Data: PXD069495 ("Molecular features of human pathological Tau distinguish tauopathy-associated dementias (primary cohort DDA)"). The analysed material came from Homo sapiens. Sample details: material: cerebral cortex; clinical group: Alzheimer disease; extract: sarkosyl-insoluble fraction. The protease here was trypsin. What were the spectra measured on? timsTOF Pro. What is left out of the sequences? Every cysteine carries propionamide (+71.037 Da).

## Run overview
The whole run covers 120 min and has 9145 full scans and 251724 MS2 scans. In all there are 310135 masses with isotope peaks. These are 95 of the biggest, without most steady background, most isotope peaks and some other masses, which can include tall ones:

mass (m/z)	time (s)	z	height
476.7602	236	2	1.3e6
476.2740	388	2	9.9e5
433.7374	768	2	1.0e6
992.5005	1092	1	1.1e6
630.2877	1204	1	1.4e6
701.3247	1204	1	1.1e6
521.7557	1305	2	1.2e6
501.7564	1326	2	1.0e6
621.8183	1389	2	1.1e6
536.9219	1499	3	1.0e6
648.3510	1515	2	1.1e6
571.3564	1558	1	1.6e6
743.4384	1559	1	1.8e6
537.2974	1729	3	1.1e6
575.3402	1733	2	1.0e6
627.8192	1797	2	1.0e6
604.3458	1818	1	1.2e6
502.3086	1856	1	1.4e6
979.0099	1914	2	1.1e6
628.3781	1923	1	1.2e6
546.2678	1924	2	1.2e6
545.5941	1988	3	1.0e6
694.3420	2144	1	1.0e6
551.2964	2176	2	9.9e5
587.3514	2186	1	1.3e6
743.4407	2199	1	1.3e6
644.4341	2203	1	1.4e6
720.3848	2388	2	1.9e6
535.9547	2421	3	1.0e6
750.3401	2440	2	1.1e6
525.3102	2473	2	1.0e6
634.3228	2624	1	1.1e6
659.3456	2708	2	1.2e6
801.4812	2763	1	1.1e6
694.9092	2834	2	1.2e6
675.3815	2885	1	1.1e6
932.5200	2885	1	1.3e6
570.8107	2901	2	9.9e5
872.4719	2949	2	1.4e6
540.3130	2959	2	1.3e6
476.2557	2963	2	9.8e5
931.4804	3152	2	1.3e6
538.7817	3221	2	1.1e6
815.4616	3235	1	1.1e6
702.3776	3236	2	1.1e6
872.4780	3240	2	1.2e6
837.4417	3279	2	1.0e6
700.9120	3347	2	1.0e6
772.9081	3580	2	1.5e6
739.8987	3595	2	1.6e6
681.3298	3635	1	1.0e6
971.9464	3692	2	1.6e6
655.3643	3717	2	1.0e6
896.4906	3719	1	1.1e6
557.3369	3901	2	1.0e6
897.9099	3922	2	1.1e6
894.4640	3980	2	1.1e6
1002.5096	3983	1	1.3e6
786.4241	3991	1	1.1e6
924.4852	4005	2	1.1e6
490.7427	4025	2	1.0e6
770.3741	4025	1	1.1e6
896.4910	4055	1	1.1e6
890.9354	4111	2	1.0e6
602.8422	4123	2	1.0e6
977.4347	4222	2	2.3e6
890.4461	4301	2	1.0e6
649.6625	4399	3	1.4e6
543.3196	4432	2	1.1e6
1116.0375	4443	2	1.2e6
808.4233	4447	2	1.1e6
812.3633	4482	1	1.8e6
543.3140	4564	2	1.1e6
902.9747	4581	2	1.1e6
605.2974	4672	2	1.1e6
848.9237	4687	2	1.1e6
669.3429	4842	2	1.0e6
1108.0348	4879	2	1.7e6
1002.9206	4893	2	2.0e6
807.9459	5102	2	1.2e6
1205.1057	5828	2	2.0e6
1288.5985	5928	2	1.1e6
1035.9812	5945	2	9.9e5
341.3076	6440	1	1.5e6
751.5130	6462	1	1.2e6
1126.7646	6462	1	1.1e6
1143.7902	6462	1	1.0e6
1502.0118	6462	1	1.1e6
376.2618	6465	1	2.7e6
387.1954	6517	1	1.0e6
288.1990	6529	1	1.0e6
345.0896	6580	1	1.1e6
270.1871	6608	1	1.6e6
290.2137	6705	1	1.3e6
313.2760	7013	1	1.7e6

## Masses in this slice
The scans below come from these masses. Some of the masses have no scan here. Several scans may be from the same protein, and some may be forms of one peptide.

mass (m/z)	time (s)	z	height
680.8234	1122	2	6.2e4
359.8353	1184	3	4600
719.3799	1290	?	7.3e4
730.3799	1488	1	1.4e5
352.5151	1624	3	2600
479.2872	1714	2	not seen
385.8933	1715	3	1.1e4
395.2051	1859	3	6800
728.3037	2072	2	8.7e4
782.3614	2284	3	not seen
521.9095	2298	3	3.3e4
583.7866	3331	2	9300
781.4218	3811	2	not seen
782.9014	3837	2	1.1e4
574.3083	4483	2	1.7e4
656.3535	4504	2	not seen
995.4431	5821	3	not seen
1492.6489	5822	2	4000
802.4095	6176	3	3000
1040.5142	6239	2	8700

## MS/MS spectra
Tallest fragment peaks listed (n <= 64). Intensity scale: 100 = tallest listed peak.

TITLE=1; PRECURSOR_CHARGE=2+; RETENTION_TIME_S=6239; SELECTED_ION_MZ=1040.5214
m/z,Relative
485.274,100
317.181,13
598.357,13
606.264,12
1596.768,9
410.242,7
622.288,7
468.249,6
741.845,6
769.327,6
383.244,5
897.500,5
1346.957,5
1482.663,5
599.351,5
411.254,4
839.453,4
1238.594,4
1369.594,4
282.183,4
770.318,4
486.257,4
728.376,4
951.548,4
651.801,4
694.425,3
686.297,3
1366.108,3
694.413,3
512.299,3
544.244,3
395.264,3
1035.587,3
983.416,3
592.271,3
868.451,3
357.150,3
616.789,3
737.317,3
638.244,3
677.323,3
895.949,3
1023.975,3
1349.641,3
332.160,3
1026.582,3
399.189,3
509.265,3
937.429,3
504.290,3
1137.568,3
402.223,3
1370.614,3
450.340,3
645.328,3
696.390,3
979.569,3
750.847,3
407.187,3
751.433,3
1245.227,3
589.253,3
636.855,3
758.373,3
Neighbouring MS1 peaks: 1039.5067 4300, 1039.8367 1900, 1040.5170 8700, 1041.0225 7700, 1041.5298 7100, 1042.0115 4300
Matched peaks:
- 317.181: y3
- 485.274: y5
- 598.357: y6
- 897.500: y9
- 606.264: b5
- 769.327: b6
- 983.416: b8
- 1369.594: b12
- 1482.663: b13
- 468.249: y5-NH3
- 694.413: y7-NH3
- 282.183: int LPA
- 395.264: int LLPA
- 410.242: int PALQ
- 622.288: int PDFYV
- 737.317: int PDFYVD
Peptide candidates:
#1 M(ox)VPDFYVDSIADLLPALQG (highly likely, 90%)
From: Glycerol-3-phosphate phosphatase (PGP, A6NDG6)

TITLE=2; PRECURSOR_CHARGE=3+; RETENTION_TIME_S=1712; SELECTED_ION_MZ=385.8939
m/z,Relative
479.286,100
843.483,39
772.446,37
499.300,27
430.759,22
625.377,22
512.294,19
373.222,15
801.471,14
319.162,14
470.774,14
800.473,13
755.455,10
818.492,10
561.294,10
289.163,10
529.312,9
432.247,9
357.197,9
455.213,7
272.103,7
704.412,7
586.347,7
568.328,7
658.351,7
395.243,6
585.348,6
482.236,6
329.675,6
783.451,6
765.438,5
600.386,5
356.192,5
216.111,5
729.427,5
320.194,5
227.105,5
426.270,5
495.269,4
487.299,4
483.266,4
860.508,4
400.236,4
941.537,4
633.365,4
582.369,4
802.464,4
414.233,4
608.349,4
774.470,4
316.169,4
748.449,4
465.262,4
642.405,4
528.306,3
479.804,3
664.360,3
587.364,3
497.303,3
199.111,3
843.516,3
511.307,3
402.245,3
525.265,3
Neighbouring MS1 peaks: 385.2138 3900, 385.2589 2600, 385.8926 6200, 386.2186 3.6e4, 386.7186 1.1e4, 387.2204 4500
Matched peaks:
- 373.222: y3
- 529.312: y4
- 642.405: y5
- 395.243: y6 2+
- 860.508: y7
- 430.759: y7 2+
- 479.286: y8 2+
- 199.111: b2
- 783.451: b7
- 356.192: y3-NH3
- 511.307: y4-H2O
- 512.294: y4-NH3
- 625.377: y5-NH3
- 772.446: y6-NH3
- 843.483: y7-NH3
- 470.774: y8-NH3 2+
- 765.438: b7-H2O
- 432.247: b8-NH3 2+
- 755.455: a7
- 585.348: int PAFIR
Peptide candidates:
#1 TPPAFIRPTR (almost certain, 99%)
From: PHD finger protein 24 (PHF24, Q9UPV7)

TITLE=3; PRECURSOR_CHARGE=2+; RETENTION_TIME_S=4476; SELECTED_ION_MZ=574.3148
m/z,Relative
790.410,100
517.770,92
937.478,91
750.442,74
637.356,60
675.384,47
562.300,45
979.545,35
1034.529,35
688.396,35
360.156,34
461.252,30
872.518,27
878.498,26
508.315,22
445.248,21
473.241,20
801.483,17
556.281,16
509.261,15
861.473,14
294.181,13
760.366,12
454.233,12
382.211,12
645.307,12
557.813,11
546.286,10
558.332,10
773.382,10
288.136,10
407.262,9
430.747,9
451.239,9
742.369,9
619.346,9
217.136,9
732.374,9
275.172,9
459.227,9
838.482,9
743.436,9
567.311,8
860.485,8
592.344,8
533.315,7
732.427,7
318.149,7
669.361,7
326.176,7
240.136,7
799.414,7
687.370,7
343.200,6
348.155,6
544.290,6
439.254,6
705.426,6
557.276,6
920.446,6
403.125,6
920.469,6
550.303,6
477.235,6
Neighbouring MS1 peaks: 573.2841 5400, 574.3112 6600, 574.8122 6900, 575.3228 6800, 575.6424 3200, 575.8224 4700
Matched peaks:
- 275.172: y2
- 461.252: y3
- 562.300: y4
- 675.384: y5
- 790.410: y6
- 937.478: y7
- 1034.529: y8
- 517.770: y8 2+
- 473.241: b4
- 687.370: b6
- 544.290: y4-H2O
- 773.382: y6-NH3
- 920.446: y7-NH3
- 509.261: y8-NH3 2+
- 669.361: b6-H2O
- 445.248: a4
- 288.136: int TW
- 360.156: int PFD
- 477.235: int FDLT
- 760.366: int PFDLTW
Peptide candidates:
#1 LPFDLTWQK (almost certain, 99%)
From: Myelin expression factor 2 (MYEF2, Q9P2K5)

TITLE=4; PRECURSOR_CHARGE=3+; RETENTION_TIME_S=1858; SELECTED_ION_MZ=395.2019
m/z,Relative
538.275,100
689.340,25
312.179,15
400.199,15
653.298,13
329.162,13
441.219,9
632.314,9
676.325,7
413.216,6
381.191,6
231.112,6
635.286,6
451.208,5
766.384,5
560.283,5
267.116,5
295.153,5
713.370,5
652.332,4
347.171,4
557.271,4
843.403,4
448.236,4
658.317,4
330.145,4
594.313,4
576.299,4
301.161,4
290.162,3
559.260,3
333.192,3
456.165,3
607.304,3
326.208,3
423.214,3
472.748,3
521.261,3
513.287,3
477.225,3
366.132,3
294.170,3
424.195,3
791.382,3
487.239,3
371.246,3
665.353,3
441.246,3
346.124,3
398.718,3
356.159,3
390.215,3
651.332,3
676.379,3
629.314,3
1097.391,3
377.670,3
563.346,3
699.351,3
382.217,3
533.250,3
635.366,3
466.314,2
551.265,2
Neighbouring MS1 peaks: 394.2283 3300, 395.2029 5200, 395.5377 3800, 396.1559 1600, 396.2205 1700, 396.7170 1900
Matched peaks:
- 312.179: y2
- 441.219: y3
- 538.275: y4
- 653.298: y5
- 766.384: y6
- 347.171: b3
- 295.153: y2-NH3
- 423.214: y3-H2O
- 424.195: y3-NH3
- 635.286: y5-H2O
- 329.162: b3-H2O
- 330.145: b3-NH3
- 400.199: b4-H2O
- 513.287: b5-H2O
Peptide candidates:
#1 QFAALDPEHR (almost certain, 99%)
From: PHD finger protein 24 (PHF24, Q9UPV7)

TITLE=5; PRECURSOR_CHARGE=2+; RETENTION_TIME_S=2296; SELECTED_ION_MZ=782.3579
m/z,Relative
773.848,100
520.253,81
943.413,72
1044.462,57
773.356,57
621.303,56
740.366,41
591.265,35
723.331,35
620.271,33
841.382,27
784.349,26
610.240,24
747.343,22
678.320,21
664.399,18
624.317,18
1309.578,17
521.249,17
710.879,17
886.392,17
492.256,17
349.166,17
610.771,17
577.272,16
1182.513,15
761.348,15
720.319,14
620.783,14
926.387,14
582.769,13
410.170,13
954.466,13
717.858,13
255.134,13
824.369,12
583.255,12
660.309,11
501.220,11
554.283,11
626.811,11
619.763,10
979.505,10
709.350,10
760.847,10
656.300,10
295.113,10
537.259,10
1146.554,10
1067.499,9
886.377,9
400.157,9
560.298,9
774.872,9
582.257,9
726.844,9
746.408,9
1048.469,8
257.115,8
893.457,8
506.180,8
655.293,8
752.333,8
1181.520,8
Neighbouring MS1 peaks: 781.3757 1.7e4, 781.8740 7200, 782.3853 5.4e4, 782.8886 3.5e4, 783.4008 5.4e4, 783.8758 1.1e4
Matched peaks:
- 349.166: y2
- 610.240: y4
- 723.331: y5
- 886.392: y6
- 943.413: y7
- 1044.462: y8
- 1181.520: y9
- 591.265: y9 2+
- 726.844: y12 2+
- 520.253: b5
- 621.303: b6
- 678.320: b7
- 841.382: b8
- 954.466: b9
- 521.249: b10 2+
- 506.180: y3-NH3
- 926.387: y7-NH3
- 582.257: y9-H2O 2+
- 660.309: b7-H2O
- 492.256: a5
- 773.356: p-H2O 2+
- 773.848: p-NH3 2+
Peptide candidates:
#1 (pyro)-ELSAHTGYLSCCR (highly likely, 90%)
From: Guanine nucleotide-binding protein G(I)/G(S)/G(T) subunit beta-3 (GNB3, P16520)

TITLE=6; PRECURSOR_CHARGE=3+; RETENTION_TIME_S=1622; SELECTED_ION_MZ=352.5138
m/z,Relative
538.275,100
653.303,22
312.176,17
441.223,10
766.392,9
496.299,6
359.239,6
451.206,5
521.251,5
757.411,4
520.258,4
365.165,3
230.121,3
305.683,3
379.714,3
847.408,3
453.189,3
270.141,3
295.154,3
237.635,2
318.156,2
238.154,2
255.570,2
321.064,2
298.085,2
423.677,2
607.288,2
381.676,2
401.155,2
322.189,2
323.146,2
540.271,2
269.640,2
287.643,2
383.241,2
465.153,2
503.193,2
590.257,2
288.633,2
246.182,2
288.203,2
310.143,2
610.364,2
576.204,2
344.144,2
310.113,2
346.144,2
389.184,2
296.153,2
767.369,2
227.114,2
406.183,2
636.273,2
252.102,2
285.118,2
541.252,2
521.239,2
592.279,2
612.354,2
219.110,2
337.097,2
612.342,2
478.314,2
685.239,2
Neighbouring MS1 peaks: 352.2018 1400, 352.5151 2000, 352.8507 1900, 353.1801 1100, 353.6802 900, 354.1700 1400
Against scan 4, this peptide measures about 128.06 Da lighter. Shared peaks include scan 4's y2, y3, y4, y5 and y6. Shifted by that mass: that scan's b3 to 219.110 (b2 here).
Matched peaks:
- 312.176: y2
- 441.223: y3
- 538.275: y4
- 269.640: y4 2+
- 653.303: y5
- 766.392: y6
- 219.110: b2
- 295.154: y2-NH3
- 520.258: y4-H2O
- 521.251: y4-NH3
- 636.273: y5-NH3
Peptide candidates:
#1 FAALDPEHR (almost certain, 99%)
From: PHD finger protein 24 (PHF24, Q9UPV7)

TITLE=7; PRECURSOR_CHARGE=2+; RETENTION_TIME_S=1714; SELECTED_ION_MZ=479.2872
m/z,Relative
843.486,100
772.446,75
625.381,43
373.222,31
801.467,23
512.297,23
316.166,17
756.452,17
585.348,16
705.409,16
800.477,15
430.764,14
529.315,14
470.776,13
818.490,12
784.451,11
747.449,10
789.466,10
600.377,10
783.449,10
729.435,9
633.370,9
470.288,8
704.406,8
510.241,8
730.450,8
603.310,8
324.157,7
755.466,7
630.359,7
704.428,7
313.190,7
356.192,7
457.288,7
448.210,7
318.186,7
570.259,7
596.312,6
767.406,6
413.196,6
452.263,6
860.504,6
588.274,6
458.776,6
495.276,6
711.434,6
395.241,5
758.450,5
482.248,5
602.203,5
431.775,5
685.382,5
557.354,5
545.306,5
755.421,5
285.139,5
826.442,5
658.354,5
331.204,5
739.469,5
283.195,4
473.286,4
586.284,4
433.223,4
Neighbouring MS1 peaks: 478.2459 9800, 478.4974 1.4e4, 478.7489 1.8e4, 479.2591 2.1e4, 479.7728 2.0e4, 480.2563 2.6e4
Against scan 2, the neutral mass is about 198.10 Da lighter. Recurring here: scan 2's y3, y4, y6 2+, y7 and y7 2+. Moved by the same mass: scan 2's b7 to 585.348 (b5 here).
Matched peaks:
- 373.222: y3
- 529.315: y4
- 789.466: y6
- 395.241: y6 2+
- 860.504: y7
- 430.764: y7 2+
- 316.166: b3
- 585.348: b5
- 783.449: b7
- 356.192: y3-NH3
- 512.297: y4-NH3
- 625.381: y5-NH3
- 313.190: y5-NH3 2+
- 772.446: y6-NH3
- 843.486: y7-NH3
- 557.354: a5
- 470.288: p-H2O 2+
- 470.776: p-NH3 2+
Peptide candidates:
#1 PAFIRPTR (almost certain, 98%)
From: PHD finger protein 24 (PHF24, Q9UPV7)

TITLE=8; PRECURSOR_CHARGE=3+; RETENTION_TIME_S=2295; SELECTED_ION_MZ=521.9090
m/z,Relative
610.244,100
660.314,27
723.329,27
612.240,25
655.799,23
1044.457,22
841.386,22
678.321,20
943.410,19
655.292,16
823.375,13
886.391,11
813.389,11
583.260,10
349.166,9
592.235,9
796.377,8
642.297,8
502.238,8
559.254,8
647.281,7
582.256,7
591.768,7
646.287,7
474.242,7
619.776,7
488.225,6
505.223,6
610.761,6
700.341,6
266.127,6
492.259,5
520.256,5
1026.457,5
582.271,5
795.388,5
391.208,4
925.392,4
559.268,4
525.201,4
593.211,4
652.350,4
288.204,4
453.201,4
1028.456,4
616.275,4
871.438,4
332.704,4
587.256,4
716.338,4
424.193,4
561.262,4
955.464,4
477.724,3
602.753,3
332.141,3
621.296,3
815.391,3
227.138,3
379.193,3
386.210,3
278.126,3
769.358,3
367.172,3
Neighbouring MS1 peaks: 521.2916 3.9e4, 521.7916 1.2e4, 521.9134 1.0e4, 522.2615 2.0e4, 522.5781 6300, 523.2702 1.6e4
Matched peaks:
- 349.166: y2
- 610.244: y4
- 723.329: y5
- 886.391: y6
- 943.410: y7
- 1044.457: y8
- 520.256: b5
- 621.296: b6
- 678.321: b7
- 841.386: b8
- 332.141: y2-NH3
- 592.235: y4-H2O
- 593.211: y4-NH3
- 925.392: y7-H2O
- 1026.457: y8-H2O
- 582.256: y9-H2O 2+
- 502.238: b5-H2O
- 660.314: b7-H2O
- 823.375: b8-H2O
- 492.259: a5
- 813.389: a8
- 278.126: int S(-h2o)AH
- 367.172: int AHTG
- 391.208: int LS(-h2o)AH
Peptide candidates:
#1 ELS(-h2o)AHTGYLSCCR (less likely, 30%)
#2 ELSAHT(-h2o)GYLSCCR (less likely, 25%)
#3 E(-h2o)LSAHTGYLSCCR (less likely, 20%)
#4 another sequence or form (less likely, 25%)
From: Guanine nucleotide-binding protein G(I)/G(S)/G(T) subunit beta-3 (GNB3, P16520), if the peptide is right

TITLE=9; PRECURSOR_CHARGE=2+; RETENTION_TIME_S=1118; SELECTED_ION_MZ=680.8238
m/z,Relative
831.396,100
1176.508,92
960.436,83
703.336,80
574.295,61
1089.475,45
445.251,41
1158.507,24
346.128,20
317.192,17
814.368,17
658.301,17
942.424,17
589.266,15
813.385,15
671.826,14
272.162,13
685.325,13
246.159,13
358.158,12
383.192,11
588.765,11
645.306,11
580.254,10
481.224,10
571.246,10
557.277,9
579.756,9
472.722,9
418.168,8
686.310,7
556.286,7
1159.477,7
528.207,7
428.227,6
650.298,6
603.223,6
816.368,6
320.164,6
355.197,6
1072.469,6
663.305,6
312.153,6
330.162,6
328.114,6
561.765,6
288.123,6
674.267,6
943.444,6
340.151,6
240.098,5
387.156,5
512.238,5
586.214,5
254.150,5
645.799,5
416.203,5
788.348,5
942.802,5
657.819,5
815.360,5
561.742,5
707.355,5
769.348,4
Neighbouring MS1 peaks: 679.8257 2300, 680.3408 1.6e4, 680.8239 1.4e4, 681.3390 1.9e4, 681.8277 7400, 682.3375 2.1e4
Matched peaks:
- 246.159: y2
- 317.192: y3
- 445.251: y4
- 574.295: y5
- 703.336: y6
- 831.396: y7
- 416.203: y7 2+
- 960.436: y8
- 1089.475: y9
- 1176.508: y10
- 588.765: y10 2+
- 645.306: y11 2+
- 272.162: b3
- 658.301: b6
- 428.227: y4-NH3
- 556.286: y5-H2O
- 557.277: y5-NH3
- 685.325: y6-H2O
- 686.310: y6-NH3
- 813.385: y7-H2O
- 814.368: y7-NH3
- 942.424: y8-H2O
- 1072.469: y9-NH3
- 1158.507: y10-H2O
- 1159.477: y10-NH3
- 579.756: y10-H2O 2+
- 580.254: y10-NH3 2+
- 254.150: b3-H2O
- 383.192: b4-H2O
- 512.238: b5-H2O
- 769.348: b7-H2O
- 671.826: p-H2O 2+
- 589.266: y10 2+ iso1
Peptide candidates:
#1 ALSEEQEEQAAR (almost certain, 99%)
From: PHD finger protein 24 (PHF24, Q9UPV7)

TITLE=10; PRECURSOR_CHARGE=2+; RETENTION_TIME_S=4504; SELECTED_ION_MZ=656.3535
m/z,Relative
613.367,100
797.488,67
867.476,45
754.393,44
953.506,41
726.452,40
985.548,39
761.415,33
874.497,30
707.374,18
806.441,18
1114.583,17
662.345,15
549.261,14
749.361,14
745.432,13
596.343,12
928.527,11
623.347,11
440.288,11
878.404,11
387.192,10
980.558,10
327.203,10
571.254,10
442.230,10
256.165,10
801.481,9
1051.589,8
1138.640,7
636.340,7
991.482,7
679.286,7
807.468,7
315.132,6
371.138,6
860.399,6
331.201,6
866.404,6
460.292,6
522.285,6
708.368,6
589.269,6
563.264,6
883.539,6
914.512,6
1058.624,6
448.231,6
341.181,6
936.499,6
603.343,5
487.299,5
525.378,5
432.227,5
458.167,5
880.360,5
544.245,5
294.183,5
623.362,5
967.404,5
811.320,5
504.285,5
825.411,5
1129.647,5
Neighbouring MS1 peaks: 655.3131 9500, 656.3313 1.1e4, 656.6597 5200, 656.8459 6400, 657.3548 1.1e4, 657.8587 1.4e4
Matched peaks:
- 294.183: y2
- 522.285: y4
- 636.340: y5
- 707.374: y6
- 806.441: y7
- 953.506: y8
- 504.285: y4-H2O
- 936.499: y8-NH3
- 341.181: b4-H2O
Peptide candidates:
#1 GSTIFVANLDFK (highly likely, 90%)
From: Myelin expression factor 2 (MYEF2, Q9P2K5)

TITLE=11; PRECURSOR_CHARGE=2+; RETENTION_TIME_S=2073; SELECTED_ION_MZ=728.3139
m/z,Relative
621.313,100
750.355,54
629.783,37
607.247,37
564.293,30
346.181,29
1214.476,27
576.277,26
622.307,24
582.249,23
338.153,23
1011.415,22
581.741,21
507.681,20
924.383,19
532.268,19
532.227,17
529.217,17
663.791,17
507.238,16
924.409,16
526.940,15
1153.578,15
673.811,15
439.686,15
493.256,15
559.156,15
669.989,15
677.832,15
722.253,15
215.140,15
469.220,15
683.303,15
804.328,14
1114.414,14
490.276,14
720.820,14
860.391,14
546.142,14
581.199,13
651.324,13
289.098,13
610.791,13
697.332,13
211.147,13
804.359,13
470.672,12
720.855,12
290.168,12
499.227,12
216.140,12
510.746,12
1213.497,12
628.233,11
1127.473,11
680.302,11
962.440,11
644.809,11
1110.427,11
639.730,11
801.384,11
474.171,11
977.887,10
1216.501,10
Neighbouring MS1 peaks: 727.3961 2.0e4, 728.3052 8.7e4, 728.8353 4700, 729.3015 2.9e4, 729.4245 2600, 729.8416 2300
Matched peaks:
- 346.181: y4
- 493.256: y5
- 564.293: y6
- 621.313: y7
- 750.355: y8
- 924.409: y9
- 1011.415: y10
- 1213.497: y12
- 607.247: y12 2+
- 663.791: y13 2+
- 532.227: b5
- 1110.427: b10
- 215.140: a2
Peptide candidates:
#1 ELSDSCEGAFGGGR (almost certain, 99%)
From: Serine/threonine-protein kinase WNK2 (WNK2, Q9Y3S1)

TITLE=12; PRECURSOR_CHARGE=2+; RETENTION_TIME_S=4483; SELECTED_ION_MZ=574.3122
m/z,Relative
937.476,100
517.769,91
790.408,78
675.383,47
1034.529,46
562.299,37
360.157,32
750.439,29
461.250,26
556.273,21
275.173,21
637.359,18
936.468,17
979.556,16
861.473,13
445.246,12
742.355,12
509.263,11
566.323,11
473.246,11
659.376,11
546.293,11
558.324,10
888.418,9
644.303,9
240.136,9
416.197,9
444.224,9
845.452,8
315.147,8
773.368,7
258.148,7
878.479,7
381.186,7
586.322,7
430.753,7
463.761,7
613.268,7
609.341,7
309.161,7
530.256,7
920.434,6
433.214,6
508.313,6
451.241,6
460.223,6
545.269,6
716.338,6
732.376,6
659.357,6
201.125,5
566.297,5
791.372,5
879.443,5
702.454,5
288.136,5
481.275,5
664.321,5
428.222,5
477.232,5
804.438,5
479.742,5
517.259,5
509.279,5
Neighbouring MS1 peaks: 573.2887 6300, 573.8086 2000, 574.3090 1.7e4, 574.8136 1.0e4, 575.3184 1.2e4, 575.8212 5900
Same precursor as scan 3 and at about the same time. Shared peaks include that scan's y2, y3, y4, y5, y6, y7, y8 and y8 2+.
Matched peaks:
- 275.173: y2
- 461.250: y3
- 562.299: y4
- 675.383: y5
- 790.408: y6
- 937.476: y7
- 1034.529: y8
- 517.769: y8 2+
- 586.322: b5
- 258.148: y2-NH3
- 444.224: y3-NH3
- 545.269: y4-NH3
- 288.136: int TW
- 315.147: int WQ
- 360.157: int PFD
- 477.232: int FDLT
Peptide candidates:
#1 LPFDLTWQK (almost certain, 99%)
From: Myelin expression factor 2 (MYEF2, Q9P2K5)

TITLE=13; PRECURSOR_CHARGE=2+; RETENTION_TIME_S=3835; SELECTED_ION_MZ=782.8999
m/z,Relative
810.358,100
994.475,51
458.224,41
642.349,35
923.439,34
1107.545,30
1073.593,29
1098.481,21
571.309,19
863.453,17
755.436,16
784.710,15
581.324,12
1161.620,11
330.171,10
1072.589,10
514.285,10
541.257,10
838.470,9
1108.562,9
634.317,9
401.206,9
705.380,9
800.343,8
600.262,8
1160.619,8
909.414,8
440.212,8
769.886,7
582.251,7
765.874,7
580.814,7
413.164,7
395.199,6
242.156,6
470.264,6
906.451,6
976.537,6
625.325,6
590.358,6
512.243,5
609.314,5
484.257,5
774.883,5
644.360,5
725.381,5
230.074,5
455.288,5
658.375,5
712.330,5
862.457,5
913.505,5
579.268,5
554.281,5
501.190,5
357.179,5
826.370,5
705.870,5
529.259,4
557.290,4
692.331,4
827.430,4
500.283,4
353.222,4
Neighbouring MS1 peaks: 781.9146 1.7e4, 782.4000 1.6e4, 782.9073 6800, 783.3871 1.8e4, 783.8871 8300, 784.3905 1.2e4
Matched peaks:
- 395.199: y3
- 810.358: y7
- 923.439: y8
- 994.475: y9
- 1107.545: y10
- 554.281: y10 2+
- 330.171: b3
- 458.224: b4
- 571.309: b5
- 642.349: b6
- 755.436: b7
- 609.314: y11-H2O 2+
- 440.212: b4-H2O
- 625.325: b6-NH3
- 357.179: int DIQ
- 470.264: int DIQI
Peptide candidates:
#1 TDIQIALPSGCYGR (highly likely, 90%)
From: Deoxyuridine 5'-triphosphate nucleotidohydrolase, mitochondrial (DUT, P33316)

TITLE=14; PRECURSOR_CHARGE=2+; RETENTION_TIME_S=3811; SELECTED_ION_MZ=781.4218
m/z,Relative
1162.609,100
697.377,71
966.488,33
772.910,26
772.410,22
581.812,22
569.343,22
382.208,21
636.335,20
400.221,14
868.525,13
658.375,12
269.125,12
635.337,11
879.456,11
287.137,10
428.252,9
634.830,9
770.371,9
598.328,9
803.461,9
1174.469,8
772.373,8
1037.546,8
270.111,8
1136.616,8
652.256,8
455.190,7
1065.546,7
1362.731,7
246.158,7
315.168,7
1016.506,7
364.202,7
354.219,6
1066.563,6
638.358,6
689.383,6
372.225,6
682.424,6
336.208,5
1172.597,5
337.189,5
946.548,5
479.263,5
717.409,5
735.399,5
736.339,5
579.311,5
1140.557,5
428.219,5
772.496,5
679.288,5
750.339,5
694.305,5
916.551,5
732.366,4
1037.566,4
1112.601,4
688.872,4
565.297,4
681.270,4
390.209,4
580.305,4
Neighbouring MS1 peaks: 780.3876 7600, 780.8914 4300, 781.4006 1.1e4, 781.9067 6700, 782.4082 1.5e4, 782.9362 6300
Matched peaks:
- 565.297: y5
- 636.335: y6
- 735.399: y7
- 879.456: y9
- 966.488: y10
- 1065.546: y11
- 1162.609: y12
- 581.812: y12 2+
- 638.358: y13 2+
- 1362.731: y14
- 287.137: b3
- 400.221: b4
- 269.125: b3-H2O
- 270.111: b3-NH3
- 382.208: b4-H2O
- 479.263: b5-H2O
- 579.311: b6-NH3
- 1037.546: b12-NH3
- 372.225: a4
- 772.410: p-H2O 2+
- 772.910: p-NH3 2+
- 315.168: int GSVA
Peptide candidates:
#1 QASLPVSGSVAGDFVK (almost certain, 99%)
From: Serine/threonine-protein kinase WNK2 (WNK2, Q9Y3S1)

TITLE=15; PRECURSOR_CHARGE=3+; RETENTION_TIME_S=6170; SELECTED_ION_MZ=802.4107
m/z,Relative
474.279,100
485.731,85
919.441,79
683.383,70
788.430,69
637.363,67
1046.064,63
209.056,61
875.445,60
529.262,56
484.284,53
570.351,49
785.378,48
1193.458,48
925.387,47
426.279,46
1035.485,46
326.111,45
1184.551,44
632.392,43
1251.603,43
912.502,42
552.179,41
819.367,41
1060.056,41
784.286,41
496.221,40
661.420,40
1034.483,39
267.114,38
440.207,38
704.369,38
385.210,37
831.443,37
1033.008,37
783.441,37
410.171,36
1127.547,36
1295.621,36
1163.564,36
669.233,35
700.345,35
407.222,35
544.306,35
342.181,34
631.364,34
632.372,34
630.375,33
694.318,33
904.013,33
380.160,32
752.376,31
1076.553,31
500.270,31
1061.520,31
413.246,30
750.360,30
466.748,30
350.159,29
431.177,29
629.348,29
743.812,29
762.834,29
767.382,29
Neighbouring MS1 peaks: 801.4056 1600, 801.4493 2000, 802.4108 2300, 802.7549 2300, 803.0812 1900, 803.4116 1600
Matched peaks:
- 474.279: y3
- 630.375: y5
- 919.441: y7
- 1034.483: y8
- 704.369: y11 2+
- 683.383: b7
- 1035.485: y8 iso1
Peptide candidates:
#1 AQALLADVDTLLFDCDGVLWR (highly likely, 90%)
From: Glycerol-3-phosphate phosphatase (PGP, A6NDG6)

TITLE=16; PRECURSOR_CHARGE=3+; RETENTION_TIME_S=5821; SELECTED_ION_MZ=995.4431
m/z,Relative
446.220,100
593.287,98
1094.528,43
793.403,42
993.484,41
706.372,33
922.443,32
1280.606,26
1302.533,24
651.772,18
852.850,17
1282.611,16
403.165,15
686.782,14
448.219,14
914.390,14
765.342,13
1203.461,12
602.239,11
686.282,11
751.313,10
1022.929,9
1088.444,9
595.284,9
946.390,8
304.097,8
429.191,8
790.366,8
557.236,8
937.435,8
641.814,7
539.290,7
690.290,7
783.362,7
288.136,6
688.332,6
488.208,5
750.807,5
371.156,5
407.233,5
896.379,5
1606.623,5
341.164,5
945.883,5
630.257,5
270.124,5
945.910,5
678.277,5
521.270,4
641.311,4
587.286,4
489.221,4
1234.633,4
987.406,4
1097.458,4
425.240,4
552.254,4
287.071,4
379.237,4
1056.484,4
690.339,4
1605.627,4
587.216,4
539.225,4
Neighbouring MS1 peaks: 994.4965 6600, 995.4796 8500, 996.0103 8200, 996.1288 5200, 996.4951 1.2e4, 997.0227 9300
Matched peaks:
- 446.220: y3
- 593.287: y4
- 706.372: y5
- 793.403: y6
- 922.443: y7
- 993.484: y8
- 1094.528: y9
- 1280.606: y10
- 690.339: y11 2+
- 425.240: b4
- 539.290: b5
- 783.362: b7
- 914.390: b8
- 1088.444: b9
- 1203.461: b10
- 1302.533: b11
- 1605.627: b13
- 429.191: y3-NH3
- 407.233: b4-H2O
- 521.270: b5-H2O
- 765.342: b7-H2O
- 896.379: b8-H2O
- 270.124: int WT-H2O
- 288.136: int WT
- 304.097: int CE
- 403.165: int VCE
- 1606.623: b13 iso1
Peptide candidates:
#1 EPVVNDEMCDVCEVWTAESLFPCR (almost certain, 99%)
From: PHD finger protein 24 (PHF24, Q9UPV7)

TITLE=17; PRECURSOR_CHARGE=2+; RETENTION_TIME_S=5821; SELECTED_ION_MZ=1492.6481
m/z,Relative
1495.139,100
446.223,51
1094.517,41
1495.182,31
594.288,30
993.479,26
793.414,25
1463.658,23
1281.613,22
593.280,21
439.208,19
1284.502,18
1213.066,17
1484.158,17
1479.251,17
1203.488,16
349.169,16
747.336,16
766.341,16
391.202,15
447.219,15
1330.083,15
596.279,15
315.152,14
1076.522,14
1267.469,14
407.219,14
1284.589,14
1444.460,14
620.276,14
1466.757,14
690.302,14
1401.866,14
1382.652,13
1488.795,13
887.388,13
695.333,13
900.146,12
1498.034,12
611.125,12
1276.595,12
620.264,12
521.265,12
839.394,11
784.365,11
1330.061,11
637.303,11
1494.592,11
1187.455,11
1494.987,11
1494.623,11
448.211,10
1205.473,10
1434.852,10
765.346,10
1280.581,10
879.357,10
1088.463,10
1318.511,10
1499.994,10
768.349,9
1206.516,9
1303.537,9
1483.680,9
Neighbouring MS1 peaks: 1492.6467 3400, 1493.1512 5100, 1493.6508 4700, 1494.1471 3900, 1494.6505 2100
Same neutral mass as scan 16, at another charge and at about the same time. Shared peaks include that scan's b10, y3, y4, y6, y8 and y9.
Matched peaks:
- 349.169: y2
- 446.223: y3
- 593.280: y4
- 793.414: y6
- 993.479: y8
- 1094.517: y9
- 1330.061: y21 2+
- 1203.488: b10
- 1076.522: y9-H2O
- 521.265: b5-H2O
- 765.346: b7-H2O
- 1284.502: b11-H2O
- 1484.158: p-NH3 2+
Peptide candidates:
#1 EPVVNDEMCDVCEVWTAESLFPCR (highly likely, 90%)
From: PHD finger protein 24 (PHF24, Q9UPV7)

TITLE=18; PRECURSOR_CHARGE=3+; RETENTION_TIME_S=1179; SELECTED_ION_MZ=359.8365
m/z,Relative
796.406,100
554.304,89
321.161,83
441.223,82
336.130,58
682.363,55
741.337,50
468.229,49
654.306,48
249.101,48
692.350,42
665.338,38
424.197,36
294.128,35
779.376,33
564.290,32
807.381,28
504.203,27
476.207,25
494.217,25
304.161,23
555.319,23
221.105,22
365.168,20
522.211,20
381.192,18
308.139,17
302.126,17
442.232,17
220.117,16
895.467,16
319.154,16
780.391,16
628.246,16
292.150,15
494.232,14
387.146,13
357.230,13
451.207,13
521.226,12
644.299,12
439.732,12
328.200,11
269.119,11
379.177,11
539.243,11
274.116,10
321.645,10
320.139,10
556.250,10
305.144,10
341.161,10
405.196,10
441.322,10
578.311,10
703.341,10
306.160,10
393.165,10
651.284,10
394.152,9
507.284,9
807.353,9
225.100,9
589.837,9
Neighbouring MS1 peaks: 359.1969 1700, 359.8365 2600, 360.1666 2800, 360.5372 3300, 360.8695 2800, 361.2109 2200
Matched peaks:
- 321.161: y2
- 468.229: y3
- 654.306: y4
- 741.337: y5
- 424.197: b4
- 379.177: b6 2+
- 451.207: y3-NH3
- 319.154: b3-H2O
- 320.139: b3-NH3
- 539.243: int QHSW
Peptide candidates:
#1 AQHSWFCK (highly likely, 95%)
From: PHD finger protein 24 (PHF24, Q9UPV7)

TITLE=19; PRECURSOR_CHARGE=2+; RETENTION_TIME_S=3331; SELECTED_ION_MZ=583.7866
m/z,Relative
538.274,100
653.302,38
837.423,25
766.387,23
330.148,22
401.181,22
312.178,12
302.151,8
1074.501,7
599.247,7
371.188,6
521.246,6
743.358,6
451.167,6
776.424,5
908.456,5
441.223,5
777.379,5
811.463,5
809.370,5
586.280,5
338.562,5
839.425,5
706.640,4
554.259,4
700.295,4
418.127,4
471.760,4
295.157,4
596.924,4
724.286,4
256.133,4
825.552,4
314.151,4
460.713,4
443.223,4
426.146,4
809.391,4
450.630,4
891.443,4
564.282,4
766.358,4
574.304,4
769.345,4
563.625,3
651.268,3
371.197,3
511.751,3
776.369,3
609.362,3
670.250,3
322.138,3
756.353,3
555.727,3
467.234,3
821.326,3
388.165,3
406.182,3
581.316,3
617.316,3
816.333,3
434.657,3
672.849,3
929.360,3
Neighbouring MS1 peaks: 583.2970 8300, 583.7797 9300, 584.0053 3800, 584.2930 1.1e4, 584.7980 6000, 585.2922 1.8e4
Against scan 4, the neutral mass is about 17.03 Da lighter. The peaks in common include that scan's y2, y3, y4, y5 and y6. Shifted by that mass: that scan's b3 to 330.148.
Matched peaks:
- 312.178: y2
- 441.223: y3
- 538.274: y4
- 653.302: y5
- 766.387: y6
- 837.423: y7
- 908.456: y8
- 330.148: b3
- 401.181: b4
- 295.157: y2-NH3
- 521.246: y4-NH3
- 891.443: y8-NH3
- 302.151: a3
Peptide candidates:
#1 (pyro)-QFAALDPEHR (almost certain, 99%)
From: PHD finger protein 24 (PHF24, Q9UPV7)

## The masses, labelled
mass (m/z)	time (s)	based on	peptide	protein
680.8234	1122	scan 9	ALSEEQEEQAAR	PHF24
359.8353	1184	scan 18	AQHSWFCK	PHF24
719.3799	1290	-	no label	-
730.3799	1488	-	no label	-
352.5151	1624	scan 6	FAALDPEHR	PHF24
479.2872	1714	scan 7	PAFIRPTR	PHF24
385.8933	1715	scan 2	TPPAFIRPTR	PHF24
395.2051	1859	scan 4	QFAALDPEHR	PHF24
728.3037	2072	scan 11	ELSDSCEGAFGGGR	WNK2
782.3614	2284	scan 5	(pyro)-ELSAHTGYLSCCR	GNB3
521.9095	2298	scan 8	ELS(-h2o)AHTGYLSCCR (only a guess)	GNB3, if the peptide is right
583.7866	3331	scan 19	(pyro)-QFAALDPEHR	PHF24
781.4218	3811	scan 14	QASLPVSGSVAGDFVK	WNK2
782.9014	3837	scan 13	TDIQIALPSGCYGR	DUT
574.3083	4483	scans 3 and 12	LPFDLTWQK	MYEF2
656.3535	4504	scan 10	GSTIFVANLDFK	MYEF2
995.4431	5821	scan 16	EPVVNDEMCDVCEVWTAESLFPCR	PHF24
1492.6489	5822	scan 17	EPVVNDEMCDVCEVWTAESLFPCR	PHF24
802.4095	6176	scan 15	AQALLADVDTLLFDCDGVLWR	PGP
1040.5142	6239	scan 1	M(ox)VPDFYVDSIADLLPALQG	PGP

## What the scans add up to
- Scans 1 and 15: 2 peptides of Glycerol-3-phosphate phosphatase (PGP, A6NDG6). These scans cover residues 21-41 and 303-321 of its 321 residues.
- Scans 2, 4, 6, 7, 9, 16, 17, 18 and 19: 7 peptides of PHD finger protein 24 (PHF24, Q9UPV7). These scans cover residues 100-109, 125-148, 239-260 and 319-326 of its 400 residues.
- Scans 3, 10 and 12: 2 peptides of Myelin expression factor 2 (MYEF2, Q9P2K5). These scans cover residues 232-243 and 530-538 of its 600 residues.
- Scans 11 and 14: 2 peptides of Serine/threonine-protein kinase WNK2 (WNK2, Q9Y3S1). These scans cover residues 1148-1161 and 1860-1875 of its 2297 residues.